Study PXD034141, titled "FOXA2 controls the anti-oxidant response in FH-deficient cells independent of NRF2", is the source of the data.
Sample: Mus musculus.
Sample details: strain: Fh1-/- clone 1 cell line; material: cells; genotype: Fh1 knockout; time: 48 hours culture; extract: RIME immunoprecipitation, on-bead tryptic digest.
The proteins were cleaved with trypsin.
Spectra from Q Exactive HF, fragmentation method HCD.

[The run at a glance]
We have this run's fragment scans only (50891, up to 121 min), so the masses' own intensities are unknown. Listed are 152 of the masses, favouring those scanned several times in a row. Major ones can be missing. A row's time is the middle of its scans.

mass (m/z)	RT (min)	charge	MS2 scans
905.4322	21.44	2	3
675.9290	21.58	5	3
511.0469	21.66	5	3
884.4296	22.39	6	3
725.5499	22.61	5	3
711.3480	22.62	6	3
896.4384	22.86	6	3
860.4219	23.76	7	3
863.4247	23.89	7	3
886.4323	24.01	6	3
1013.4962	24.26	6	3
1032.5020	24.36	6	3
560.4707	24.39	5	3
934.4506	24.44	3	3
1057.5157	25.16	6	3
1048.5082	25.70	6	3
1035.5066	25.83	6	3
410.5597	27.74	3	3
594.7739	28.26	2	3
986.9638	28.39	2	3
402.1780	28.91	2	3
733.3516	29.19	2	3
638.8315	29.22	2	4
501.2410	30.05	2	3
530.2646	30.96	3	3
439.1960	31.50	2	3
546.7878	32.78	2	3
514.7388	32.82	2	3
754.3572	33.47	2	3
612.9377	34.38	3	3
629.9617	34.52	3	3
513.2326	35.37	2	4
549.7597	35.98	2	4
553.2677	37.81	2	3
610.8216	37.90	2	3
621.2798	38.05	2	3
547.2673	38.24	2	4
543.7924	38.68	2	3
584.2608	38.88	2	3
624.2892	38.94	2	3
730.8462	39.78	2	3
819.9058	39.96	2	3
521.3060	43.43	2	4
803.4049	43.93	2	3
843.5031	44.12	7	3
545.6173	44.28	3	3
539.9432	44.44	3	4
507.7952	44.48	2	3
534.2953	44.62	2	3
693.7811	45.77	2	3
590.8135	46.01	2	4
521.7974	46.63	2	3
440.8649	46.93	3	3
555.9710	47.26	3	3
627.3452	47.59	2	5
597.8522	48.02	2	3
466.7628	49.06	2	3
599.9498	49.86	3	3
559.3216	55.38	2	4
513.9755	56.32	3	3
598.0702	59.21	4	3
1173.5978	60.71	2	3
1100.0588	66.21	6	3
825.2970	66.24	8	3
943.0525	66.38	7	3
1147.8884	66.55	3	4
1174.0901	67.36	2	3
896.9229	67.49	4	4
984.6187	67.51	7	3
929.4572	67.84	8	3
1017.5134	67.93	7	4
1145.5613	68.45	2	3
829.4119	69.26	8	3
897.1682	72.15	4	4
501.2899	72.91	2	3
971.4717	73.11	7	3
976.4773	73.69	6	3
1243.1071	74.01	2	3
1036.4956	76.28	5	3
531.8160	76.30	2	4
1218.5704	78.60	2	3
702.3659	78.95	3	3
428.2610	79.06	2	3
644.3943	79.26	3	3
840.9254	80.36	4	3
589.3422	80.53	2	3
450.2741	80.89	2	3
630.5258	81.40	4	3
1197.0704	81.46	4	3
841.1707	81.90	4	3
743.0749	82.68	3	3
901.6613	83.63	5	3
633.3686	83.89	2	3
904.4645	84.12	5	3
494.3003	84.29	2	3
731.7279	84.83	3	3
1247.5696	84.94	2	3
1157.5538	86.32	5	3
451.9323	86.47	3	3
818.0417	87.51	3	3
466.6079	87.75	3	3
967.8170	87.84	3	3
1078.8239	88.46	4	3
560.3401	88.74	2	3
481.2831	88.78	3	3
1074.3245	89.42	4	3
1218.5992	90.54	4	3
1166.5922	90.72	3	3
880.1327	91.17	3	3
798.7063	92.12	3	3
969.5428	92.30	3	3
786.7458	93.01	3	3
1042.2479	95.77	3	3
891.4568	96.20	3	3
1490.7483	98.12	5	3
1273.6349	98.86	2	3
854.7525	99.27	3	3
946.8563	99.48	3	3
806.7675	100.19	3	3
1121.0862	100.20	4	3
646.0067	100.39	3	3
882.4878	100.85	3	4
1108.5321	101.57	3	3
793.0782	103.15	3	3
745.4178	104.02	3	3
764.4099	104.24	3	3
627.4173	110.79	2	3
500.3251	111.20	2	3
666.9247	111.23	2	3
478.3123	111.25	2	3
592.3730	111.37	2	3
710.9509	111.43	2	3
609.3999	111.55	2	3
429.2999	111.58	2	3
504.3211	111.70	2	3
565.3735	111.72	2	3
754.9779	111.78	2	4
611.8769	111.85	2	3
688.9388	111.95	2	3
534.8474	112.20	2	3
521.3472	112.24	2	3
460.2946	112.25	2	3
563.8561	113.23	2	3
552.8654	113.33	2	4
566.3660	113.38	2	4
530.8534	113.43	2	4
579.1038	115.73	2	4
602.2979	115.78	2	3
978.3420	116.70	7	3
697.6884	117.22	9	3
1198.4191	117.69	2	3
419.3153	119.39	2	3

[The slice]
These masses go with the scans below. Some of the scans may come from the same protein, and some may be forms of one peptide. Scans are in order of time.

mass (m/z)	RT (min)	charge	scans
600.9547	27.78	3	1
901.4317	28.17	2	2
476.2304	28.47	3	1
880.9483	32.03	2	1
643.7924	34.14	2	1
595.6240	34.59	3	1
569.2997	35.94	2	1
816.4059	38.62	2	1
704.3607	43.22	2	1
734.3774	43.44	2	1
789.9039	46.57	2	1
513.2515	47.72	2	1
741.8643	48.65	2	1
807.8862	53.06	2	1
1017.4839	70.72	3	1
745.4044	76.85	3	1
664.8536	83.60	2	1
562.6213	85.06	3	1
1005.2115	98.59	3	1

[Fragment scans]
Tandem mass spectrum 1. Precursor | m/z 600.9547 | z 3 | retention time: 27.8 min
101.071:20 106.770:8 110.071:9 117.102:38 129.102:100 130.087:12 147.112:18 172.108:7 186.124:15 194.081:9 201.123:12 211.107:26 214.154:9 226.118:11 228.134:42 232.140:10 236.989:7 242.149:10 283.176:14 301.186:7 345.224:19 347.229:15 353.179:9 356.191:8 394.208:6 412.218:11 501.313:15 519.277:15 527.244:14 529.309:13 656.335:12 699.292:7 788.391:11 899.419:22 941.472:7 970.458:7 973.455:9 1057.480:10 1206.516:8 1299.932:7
Matched peaks: 147.112 (y1 +K), 347.229 (y3 +SL), 519.277 (y5 +GD), 656.335 (y6 +H), 899.419 (y8 +DQ), 970.458 (y9 +A), 1057.480 (y10 +S), 228.134 (b2 +VQ), 356.191 (b3 +Q), 129.102 (y1-H2O), 130.087 (y1-NH3), 211.107 (b2-NH3), 101.071 (imm Q), 110.071 (imm H)
ID: VQQLQM[Oxidation]SADQHGDSLK (prob. 0.99)

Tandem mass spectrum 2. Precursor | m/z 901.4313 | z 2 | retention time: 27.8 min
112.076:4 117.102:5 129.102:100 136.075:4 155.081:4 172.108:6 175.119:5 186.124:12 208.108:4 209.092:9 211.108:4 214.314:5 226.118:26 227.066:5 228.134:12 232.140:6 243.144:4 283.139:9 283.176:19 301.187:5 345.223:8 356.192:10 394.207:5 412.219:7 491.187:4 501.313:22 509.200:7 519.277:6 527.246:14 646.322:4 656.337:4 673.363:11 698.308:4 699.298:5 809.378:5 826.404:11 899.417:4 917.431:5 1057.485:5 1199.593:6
Matched peaks: 519.277 (y5), 656.337 (y6 +H), 899.417 (y8 +DQ), 1057.485 (y10 +SA), 228.134 (b2 +VQ), 356.192 (b3 +Q), 129.102 (y1-H2O), 211.108 (b2-NH3)
ID: VQQLQM[Oxidation]SADQHGDSLK with an M+1 precursor (prob. 0.90)

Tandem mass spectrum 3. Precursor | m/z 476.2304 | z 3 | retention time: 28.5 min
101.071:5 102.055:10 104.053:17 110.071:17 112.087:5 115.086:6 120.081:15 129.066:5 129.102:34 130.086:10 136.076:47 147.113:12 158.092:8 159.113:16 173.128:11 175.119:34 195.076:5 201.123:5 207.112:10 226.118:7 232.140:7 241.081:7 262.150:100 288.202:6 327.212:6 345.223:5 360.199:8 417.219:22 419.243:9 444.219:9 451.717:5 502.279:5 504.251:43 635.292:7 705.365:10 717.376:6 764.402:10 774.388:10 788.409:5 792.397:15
Matched peaks: 175.119 (y1 +R), 232.140 (y2 +G), 360.199 (y4 +GA), 417.219 (y5 +G), 504.251 (y6 +S), 635.292 (y7 +M), 327.212 (b3 +RVA), 705.365 (b7), 792.397 (b8 +S), 158.092 (y1-NH3), 120.081 (b2-NH3++), 774.388 (b8-H2O), 764.402 (a8), 104.053 (imm M), 112.087 (imm R-NH3)
ID: RVAFSSGSMSGGAGR (prob. 0.98)

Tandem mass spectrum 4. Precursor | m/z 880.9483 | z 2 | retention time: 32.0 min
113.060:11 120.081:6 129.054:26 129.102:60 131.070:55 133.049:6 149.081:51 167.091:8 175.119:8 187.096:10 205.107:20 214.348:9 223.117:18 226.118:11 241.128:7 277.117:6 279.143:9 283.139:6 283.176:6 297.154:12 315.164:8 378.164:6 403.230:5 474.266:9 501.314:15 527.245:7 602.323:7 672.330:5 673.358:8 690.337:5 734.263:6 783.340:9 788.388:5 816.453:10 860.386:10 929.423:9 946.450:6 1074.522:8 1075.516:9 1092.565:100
Matched peaks: 175.119 (y1 +R), 788.388 (y7), 946.450 (y9 +AS), 1074.522 (y10 +Q), 929.423 (y9-NH3)
ID: KQSQTLQASVADAEQR with an M+1 precursor (prob. 0.75)

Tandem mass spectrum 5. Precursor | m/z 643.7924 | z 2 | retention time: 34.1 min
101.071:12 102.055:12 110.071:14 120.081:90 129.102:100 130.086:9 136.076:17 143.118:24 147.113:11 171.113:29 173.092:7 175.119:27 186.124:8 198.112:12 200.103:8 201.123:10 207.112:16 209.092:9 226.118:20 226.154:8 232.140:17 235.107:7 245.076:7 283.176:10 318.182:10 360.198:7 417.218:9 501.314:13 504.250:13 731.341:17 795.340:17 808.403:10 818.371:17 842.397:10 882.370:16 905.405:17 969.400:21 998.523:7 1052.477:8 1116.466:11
Compared with scan 3, this peptide measures about 140.10 Da lighter. Shared peaks include scan 3's y1, y2, y4, y5 and y6.
Matched peaks: 175.119 (y1 +R), 232.140 (y2 +G), 360.198 (y4 +GA), 417.218 (y5 +G), 504.250 (y6 +S), 795.340 (y9 +GSM[Oxidation]), 882.370 (y10 +S), 969.400 (y11 +S), 1116.466 (y12 +F), 171.113 (b2 +VA), 318.182 (b3 +F), 731.341 (y9-CH4SO), 818.371 (y10-CH4SO), 905.405 (y11-CH4SO), 1052.477 (y12-CH4SO), 143.118 (a2), 207.112 (FS-CO internal), 235.107 (FS internal), 120.081 (imm F)
ID: VAFSSGSM[Oxidation]SGGAGR (prob. 0.99)

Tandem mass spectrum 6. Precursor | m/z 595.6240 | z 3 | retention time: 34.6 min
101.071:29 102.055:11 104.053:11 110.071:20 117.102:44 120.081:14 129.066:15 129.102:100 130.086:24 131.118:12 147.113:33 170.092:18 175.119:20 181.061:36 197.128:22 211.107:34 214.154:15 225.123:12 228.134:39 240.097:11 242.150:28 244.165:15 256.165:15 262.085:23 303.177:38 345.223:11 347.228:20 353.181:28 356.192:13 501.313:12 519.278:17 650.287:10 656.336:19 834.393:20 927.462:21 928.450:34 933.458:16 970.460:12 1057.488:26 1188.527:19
Against scan 1, this peptide measures about 15.99 Da lighter. Recurring here: scan 1's b2, b3, y1, y3, y5, y6, y9 and y10.
Matched peaks: 147.113 (y1 +K), 347.228 (y3 +SL), 519.278 (y5 +GD), 656.336 (y6 +H), 970.460 (y9 +ADQ), 1057.488 (y10 +S), 1188.527 (y11 +M), 228.134 (b2 +VQ), 356.192 (b3 +Q), 129.102 (y1-H2O), 130.086 (y1-NH3), 650.287 (y12-NH3++), 834.393 (y15-H2O++), 211.107 (b2-NH3), 101.071 (imm Q), 104.053 (imm M), 110.071 (imm H)
ID: VQQLQMSADQHGDSLK (prob. 0.99)

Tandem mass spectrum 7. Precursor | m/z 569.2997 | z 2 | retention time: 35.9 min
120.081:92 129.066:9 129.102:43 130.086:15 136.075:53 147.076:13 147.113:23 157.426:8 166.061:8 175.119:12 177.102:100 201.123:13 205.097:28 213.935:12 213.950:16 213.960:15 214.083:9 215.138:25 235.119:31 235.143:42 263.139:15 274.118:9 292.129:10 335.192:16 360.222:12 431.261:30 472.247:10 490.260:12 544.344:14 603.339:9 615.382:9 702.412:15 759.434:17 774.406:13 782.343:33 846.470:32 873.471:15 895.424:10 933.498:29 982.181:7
Matched peaks: 147.113 (y1 +K), 360.222 (y4 +GGV), 431.261 (y5 +A), 544.344 (y6 +I), 615.382 (y7 +A), 702.412 (y8 +S), 759.434 (y9 +G), 846.470 (y10 +S), 933.498 (y11 +S), 205.097 (b2 +GF), 292.129 (b3 +S), 129.102 (y1-H2O), 130.086 (y1-NH3), 274.118 (b3-H2O), 177.102 (a2), 129.066 (AG internal), 120.081 (imm F)
ID: GFSSGSAIAGGVK (prob. 0.99)

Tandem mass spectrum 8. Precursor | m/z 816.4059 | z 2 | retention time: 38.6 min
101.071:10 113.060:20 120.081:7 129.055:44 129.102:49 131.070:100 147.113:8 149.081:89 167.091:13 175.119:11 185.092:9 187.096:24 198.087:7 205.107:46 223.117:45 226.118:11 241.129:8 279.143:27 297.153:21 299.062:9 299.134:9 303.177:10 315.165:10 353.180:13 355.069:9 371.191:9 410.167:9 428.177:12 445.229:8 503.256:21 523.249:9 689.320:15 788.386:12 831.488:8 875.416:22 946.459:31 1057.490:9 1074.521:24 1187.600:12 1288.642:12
Matched peaks: 175.119 (y1 +R), 303.177 (y2 +Q), 503.256 (y4 +AE), 689.320 (y6 +AD), 788.386 (y7 +V), 875.416 (y8 +S), 946.459 (y9 +A), 1074.521 (y10 +Q), 1187.600 (y11 +L), 1288.642 (y12 +T), 1057.490 (y10-NH3), 198.087 (b2-H2O), 428.177 (b4-NH3), 101.071 (a1)
ID: QSQTLQASVADAEQR (prob. 0.99)

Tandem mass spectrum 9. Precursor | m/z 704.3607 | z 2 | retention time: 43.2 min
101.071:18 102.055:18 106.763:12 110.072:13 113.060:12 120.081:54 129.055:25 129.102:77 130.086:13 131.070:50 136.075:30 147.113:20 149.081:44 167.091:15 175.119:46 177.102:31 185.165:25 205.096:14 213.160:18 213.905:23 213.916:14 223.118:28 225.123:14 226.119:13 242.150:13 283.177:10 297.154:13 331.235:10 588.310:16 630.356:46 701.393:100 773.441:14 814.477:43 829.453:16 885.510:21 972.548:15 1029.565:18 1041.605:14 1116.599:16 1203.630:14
Against scan 7, this peptide measures about 270.12 Da heavier. Recurring here: that scan's b2. Moved by the same mass: scan 7's y4 to 630.356 (y5 here), y5 to 701.393 (y6 here), y6 to 814.477 (y7 here), y7 to 885.510 (y8 here), y8 to 972.548 (y9 here).
Matched peaks: 175.119 (y1 +R), 630.356 (y5), 701.393 (y6 +A), 814.477 (y7 +I), 885.510 (y8 +A), 972.548 (y9 +S), 1029.565 (y10 +G), 1116.599 (y11 +S), 1203.630 (y12 +S), 205.096 (b2 +GF), 177.102 (a2), 242.150 (IAG internal), 120.081 (imm F)
ID: GFSSGSAIAGGVK[Glutaryl]R (prob. 0.90)

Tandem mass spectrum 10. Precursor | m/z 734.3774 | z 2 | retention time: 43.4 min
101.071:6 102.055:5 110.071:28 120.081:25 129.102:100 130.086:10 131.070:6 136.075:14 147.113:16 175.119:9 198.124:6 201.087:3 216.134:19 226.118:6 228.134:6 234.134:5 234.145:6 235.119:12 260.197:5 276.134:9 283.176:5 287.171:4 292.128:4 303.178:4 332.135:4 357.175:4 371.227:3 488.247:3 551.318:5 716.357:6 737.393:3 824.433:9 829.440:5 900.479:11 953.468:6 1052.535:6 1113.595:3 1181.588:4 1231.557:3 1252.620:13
Matched peaks: 147.113 (y1 +K), 260.197 (y2 +I), 551.318 (y4 +YQ), 737.393 (y5 +W), 824.433 (y6 +S), 953.468 (y7 +E), 1052.535 (y8 +V), 1181.588 (y9 +E), 1252.620 (y10 +A), 216.134 (b2 +SK), 287.171 (b3 +A), 129.102 (y1-H2O), 130.086 (y1-NH3), 371.227 (y3-NH3), 198.124 (b2-H2O), 357.175 (b7-H2O++), 101.071 (imm Q), 102.055 (imm E), 136.075 (imm Y)
ID: SKAEVESWYQIK (prob. 0.99)

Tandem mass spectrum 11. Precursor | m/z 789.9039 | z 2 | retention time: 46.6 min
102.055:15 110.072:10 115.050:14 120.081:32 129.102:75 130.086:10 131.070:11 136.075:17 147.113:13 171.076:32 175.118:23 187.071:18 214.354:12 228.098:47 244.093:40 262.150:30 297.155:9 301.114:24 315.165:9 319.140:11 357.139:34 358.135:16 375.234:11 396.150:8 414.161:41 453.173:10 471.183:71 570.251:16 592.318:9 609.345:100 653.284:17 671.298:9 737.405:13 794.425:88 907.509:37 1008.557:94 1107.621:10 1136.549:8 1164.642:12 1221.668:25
Matched peaks: 175.118 (y1 +R), 262.150 (y2 +S), 375.234 (y3 +L), 609.345 (y5 +PH), 737.405 (y6 +Q), 794.425 (y7 +G), 907.509 (y8 +L), 1008.557 (y9 +T), 1107.621 (y10 +V), 1164.642 (y11 +G), 1221.668 (y12 +G), 115.050 (b1 +[Carbamyl]-A), 358.135 (b4 +GGE), 592.318 (y5-NH3), 187.071 (GE internal), 244.093 (GGE internal), 301.114 (GGEG internal), 315.165 (GGVT internal), 102.055 (imm E), 110.072 (imm H)
ID: [Carbamyl]-AGGEGGVTLGQPHLSR (prob. 0.85)

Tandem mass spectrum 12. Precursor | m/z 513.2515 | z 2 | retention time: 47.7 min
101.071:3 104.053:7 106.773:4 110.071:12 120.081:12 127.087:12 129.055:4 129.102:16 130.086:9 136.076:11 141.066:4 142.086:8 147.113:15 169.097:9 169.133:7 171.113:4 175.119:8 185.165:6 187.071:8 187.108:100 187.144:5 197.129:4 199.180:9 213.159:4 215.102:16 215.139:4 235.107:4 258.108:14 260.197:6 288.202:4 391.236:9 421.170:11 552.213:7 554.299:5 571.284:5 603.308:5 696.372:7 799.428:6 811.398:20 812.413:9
Matched peaks: 147.113 (y1 +K), 260.197 (y2 +I), 391.236 (y3 +M), 554.299 (y4 +Y), 696.372 (y6 +AA), 811.398 (y7 +D), 215.102 (b2 +DV), 129.102 (y1-H2O), 130.086 (y1-NH3), 187.108 (a2), 187.071 (DA internal), 235.107 (AY internal), 258.108 (DAA internal), 421.170 (DAAY internal), 104.053 (imm M), 136.076 (imm Y)
ID: DVDAAYMIK (prob. 0.99)

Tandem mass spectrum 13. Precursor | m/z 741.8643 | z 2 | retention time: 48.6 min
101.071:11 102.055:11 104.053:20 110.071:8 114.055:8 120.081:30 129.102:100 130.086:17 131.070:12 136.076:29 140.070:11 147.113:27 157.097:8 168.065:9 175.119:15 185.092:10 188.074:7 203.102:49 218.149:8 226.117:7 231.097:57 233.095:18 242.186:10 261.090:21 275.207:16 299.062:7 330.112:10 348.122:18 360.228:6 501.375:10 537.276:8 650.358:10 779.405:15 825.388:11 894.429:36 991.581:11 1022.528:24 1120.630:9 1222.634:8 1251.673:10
Matched peaks: 175.119 (y1 +R), 537.276 (y4 +NFT), 650.358 (y5 +I), 779.405 (y6 +E), 894.429 (y7 +D), 1022.528 (y8 +K), 1222.634 (y10 +SL), 261.090 (b2 +ME), 348.122 (b3 +S), 330.112 (b3-H2O), 233.095 (a2), 102.055 (imm E), 104.053 (imm M), 120.081 (imm F)
ID: MESLKDEINFTR (prob. 0.99)

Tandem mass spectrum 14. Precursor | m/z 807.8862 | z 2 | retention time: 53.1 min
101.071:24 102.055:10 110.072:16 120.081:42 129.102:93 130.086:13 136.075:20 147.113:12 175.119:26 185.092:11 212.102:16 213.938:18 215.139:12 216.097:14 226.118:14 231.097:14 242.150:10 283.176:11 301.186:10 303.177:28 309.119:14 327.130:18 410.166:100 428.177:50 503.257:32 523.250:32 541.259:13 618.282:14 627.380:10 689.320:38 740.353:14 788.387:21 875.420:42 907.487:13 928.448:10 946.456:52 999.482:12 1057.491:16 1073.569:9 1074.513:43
Relative to scan 8, the neutral mass is about 17.04 Da lighter. Shared peaks include scan 8's y1, y2, y4, y6, y7, y8, y9 and y10.
Matched peaks: 175.119 (y1 +R), 303.177 (y2 +Q), 503.257 (y4 +AE), 618.282 (y5 +D), 689.320 (y6 +A), 788.387 (y7 +V), 875.420 (y8 +S), 946.456 (y9 +A), 1074.513 (y10 +Q), 327.130 (b3 +[Gln->pyro-Glu]-QSQ), 428.177 (b4 +T), 541.259 (b5 +L), 740.353 (b7 +QA), 928.448 (y9-H2O), 1057.491 (y10-NH3), 309.119 (b3-H2O), 410.166 (b4-H2O), 523.250 (b5-H2O), 215.139 (TL internal), 216.097 (SQ internal), 242.150 (LQ internal), 101.071 (imm Q), 102.055 (imm E)
ID: [Gln->pyro-Glu]-QSQTLQASVADAEQR (prob. 0.99)

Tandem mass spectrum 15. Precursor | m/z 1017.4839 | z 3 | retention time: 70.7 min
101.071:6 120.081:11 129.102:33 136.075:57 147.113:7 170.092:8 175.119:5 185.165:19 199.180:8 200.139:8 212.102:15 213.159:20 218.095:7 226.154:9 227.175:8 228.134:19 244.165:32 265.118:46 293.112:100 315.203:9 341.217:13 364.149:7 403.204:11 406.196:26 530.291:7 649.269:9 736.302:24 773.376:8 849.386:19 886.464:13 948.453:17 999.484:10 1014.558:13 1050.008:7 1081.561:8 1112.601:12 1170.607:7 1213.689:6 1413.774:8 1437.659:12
Matched peaks: 175.119 (y1 +R), 403.204 (y3 +NN), 649.269 (y5 +MD), 736.302 (y6 +S), 849.386 (y7 +L), 948.453 (y8 +V), 1437.659 (y13), 213.159 (b2 +VL), 185.165 (a2), 364.149 (YEA internal), 406.196 (LYE internal), 101.071 (imm Q), 136.075 (imm Y)
ID: VLYEAELAQMQTHVSDTSVVLSMDNNR (prob. 0.90)

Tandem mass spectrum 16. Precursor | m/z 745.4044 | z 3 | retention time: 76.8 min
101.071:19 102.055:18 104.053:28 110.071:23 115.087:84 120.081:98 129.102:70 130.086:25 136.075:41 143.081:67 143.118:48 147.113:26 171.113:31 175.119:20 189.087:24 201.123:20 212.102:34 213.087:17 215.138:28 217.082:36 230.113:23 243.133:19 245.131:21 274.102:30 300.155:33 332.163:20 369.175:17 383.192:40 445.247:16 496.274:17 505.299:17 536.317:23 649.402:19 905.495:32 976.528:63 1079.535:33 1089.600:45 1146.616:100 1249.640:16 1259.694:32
Matched peaks: 147.113 (y1 +K), 505.299 (y5), 905.495 (y9), 976.528 (y10 +A), 129.102 (y1-H2O), 130.086 (y1-NH3), 201.123 (y4-NH3++), 300.155 (b6-H2O++), 212.102 (ASA-H2O internal), 230.113 (ASA internal), 274.102 (ASD internal), 102.055 (imm E), 110.071 (imm H)
ID: HASAHIKGLETIASDVVSLASK (prob. 0.60)

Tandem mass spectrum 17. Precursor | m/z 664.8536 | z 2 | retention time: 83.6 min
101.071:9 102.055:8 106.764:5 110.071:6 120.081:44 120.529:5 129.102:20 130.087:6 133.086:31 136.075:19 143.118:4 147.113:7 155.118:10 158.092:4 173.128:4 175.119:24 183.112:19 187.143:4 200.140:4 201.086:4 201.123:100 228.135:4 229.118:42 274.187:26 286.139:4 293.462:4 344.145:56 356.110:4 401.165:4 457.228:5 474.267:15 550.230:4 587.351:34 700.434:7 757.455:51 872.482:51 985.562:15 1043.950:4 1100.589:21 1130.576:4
Matched peaks: 175.119 (y1 +R), 274.187 (y2 +V), 474.267 (y4 +AE), 587.351 (y5 +I), 700.434 (y6 +I), 757.455 (y7 +G), 872.482 (y8 +D), 985.562 (y9 +L), 1100.589 (y10 +D), 229.118 (b2 +N[Deamidated]L), 344.145 (b3 +D), 457.228 (b4 +L), 158.092 (y1-NH3), 201.123 (a2), 201.086 (AE internal), 286.139 (LDG internal), 401.165 (DLDG internal), 102.055 (imm E)
ID: N[Deamidated]LDLDGIIAEVR (prob. 0.98)

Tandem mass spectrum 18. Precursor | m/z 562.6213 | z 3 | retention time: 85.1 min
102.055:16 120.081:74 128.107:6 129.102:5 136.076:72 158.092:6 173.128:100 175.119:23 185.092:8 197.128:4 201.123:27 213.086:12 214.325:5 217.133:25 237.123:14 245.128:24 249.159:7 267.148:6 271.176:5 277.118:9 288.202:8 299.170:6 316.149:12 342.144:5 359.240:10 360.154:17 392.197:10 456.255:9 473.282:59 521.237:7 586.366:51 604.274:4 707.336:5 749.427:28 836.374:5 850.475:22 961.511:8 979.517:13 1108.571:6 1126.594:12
Matched peaks: 175.119 (y1 +R), 288.202 (y2 +L), 359.240 (y3 +A), 473.282 (y4 +N), 586.366 (y5 +I), 749.427 (y6 +Y), 850.475 (y7 +T), 979.517 (y8 +E), 1126.594 (y9 +F), 201.123 (b2 +SL), 316.149 (b3 +D), 707.336 (b6 +PFF), 836.374 (b7 +E), 158.092 (y1-NH3), 271.176 (y2-NH3), 456.255 (y4-NH3), 961.511 (y8-H2O), 1108.571 (y9-H2O), 173.128 (a2), 185.092 (DP-CO internal), 213.086 (DP internal), 217.133 (PF-CO internal), 245.128 (PF internal), 277.118 (FE internal), 299.170 (INA internal), 360.154 (DPF internal), 392.197 (PFF internal), 521.237 (PFFE internal), 102.055 (imm E), 120.081 (imm F), 136.076 (imm Y)
ID: SLDPFFETYINALR (prob. 0.99)

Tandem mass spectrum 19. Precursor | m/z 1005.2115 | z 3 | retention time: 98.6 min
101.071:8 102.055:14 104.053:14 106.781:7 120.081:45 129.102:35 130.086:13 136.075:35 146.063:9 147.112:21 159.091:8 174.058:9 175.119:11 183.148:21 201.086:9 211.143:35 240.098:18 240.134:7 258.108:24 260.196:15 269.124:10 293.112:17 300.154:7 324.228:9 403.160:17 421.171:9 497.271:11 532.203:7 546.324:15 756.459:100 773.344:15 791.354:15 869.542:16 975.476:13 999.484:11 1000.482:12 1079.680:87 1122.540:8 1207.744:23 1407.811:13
Matched peaks: 147.112 (y1 +K), 260.196 (y2 +L), 546.324 (y5 +SAQ), 756.459 (y7 +PI), 869.542 (y8 +I), 1079.680 (y10 +PI), 1207.744 (y12 +GA), 1407.811 (y14 +AE), 258.108 (b2 +EQ), 421.171 (b3 +Y), 791.354 (b6 +EQI), 975.476 (b8 +LA), 1122.540 (b9 +F), 129.102 (y1-H2O), 130.086 (y1-NH3), 240.098 (b2-H2O), 403.160 (b3-H2O), 532.203 (b4-H2O), 773.344 (b6-H2O), 102.055 (a1), 183.148 (PI-CO internal), 201.086 (AE internal), 211.143 (PI internal), 293.112 (YE internal), 300.154 (VAE internal), 324.228 (PII internal), 497.271 (PISAQ internal), 101.071 (imm Q), 120.081 (imm F), 136.075 (imm Y)
ID: EQYEQILAFVQGTVAEGAPIIPISAQLK (prob. 0.90)

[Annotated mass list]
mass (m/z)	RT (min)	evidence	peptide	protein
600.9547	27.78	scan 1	VQQLQM[Oxidation]SADQHGDSLK	Krt4 (or a close relative), a contaminant
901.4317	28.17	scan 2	VQQLQM[Oxidation]SADQHGDSLK with an M+1 precursor	Krt4 (or a close relative), a contaminant
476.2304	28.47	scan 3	RVAFSSGSMSGGAGR	Krt4 (or a close relative), a contaminant
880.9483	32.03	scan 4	KQSQTLQASVADAEQR with an M+1 precursor (uncertain)	Krt4 (or a close relative), a contaminant, if the peptide is right
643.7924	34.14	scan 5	VAFSSGSM[Oxidation]SGGAGR	Krt4 (or a close relative), a contaminant
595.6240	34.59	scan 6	VQQLQMSADQHGDSLK	Krt4 (or a close relative), a contaminant
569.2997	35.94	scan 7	GFSSGSAIAGGVK	Krt4 (or a close relative), a contaminant
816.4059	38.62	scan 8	QSQTLQASVADAEQR	Krt4 (or a close relative), a contaminant
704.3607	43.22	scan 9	GFSSGSAIAGGVK[Glutaryl]R	Krt4 (or a close relative), a contaminant
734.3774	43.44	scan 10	SKAEVESWYQIK	Krt4 (or a close relative), a contaminant
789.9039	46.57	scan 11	[Carbamyl]-AGGEGGVTLGQPHLSR	Eif2s3x
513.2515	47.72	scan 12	DVDAAYMIK	Krt4 (or a close relative), a contaminant
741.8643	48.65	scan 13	MESLKDEINFTR	Krt4 (or a close relative), a contaminant
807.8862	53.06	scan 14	[Gln->pyro-Glu]-QSQTLQASVADAEQR	Krt4 (or a close relative), a contaminant
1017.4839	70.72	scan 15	VLYEAELAQMQTHVSDTSVVLSMDNNR	Krt4 (or a close relative), a contaminant
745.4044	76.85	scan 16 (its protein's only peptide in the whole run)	HASAHIKGLETIASDVVSLASK (uncertain)	Dlat, if the peptide is right (rests on one peptide)
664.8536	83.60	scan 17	N[Deamidated]LDLDGIIAEVR	Krt4 (or a close relative), a contaminant
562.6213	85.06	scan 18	SLDPFFETYINALR	Krt4 (or a close relative), a contaminant
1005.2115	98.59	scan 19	EQYEQILAFVQGTVAEGAPIIPISAQLK	Eif2s3x (or a close relative)

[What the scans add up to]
- Scans 1, 2, 3, 5, 6, 7, 8, 9, 10, 12, 13, 14, 15, 17 and 18: 12 peptides of Keratin, type II cytoskeletal 4 (Krt4, P07744), a common contaminant. These scans cover residues 14-41, 192-205, 256-264, 271-321, 331-358 and 384-398 of its 525 residues. Scan 4 may belong here too.
- Scans 11 and 19: 2 peptides of Eukaryotic translation initiation factor 2 subunit 3, X-linked (Eif2s3x, Q9Z0N1). These scans cover residues 2-17 and 202-229 of its 472 residues. 1 of the peptides could also come from a close relative.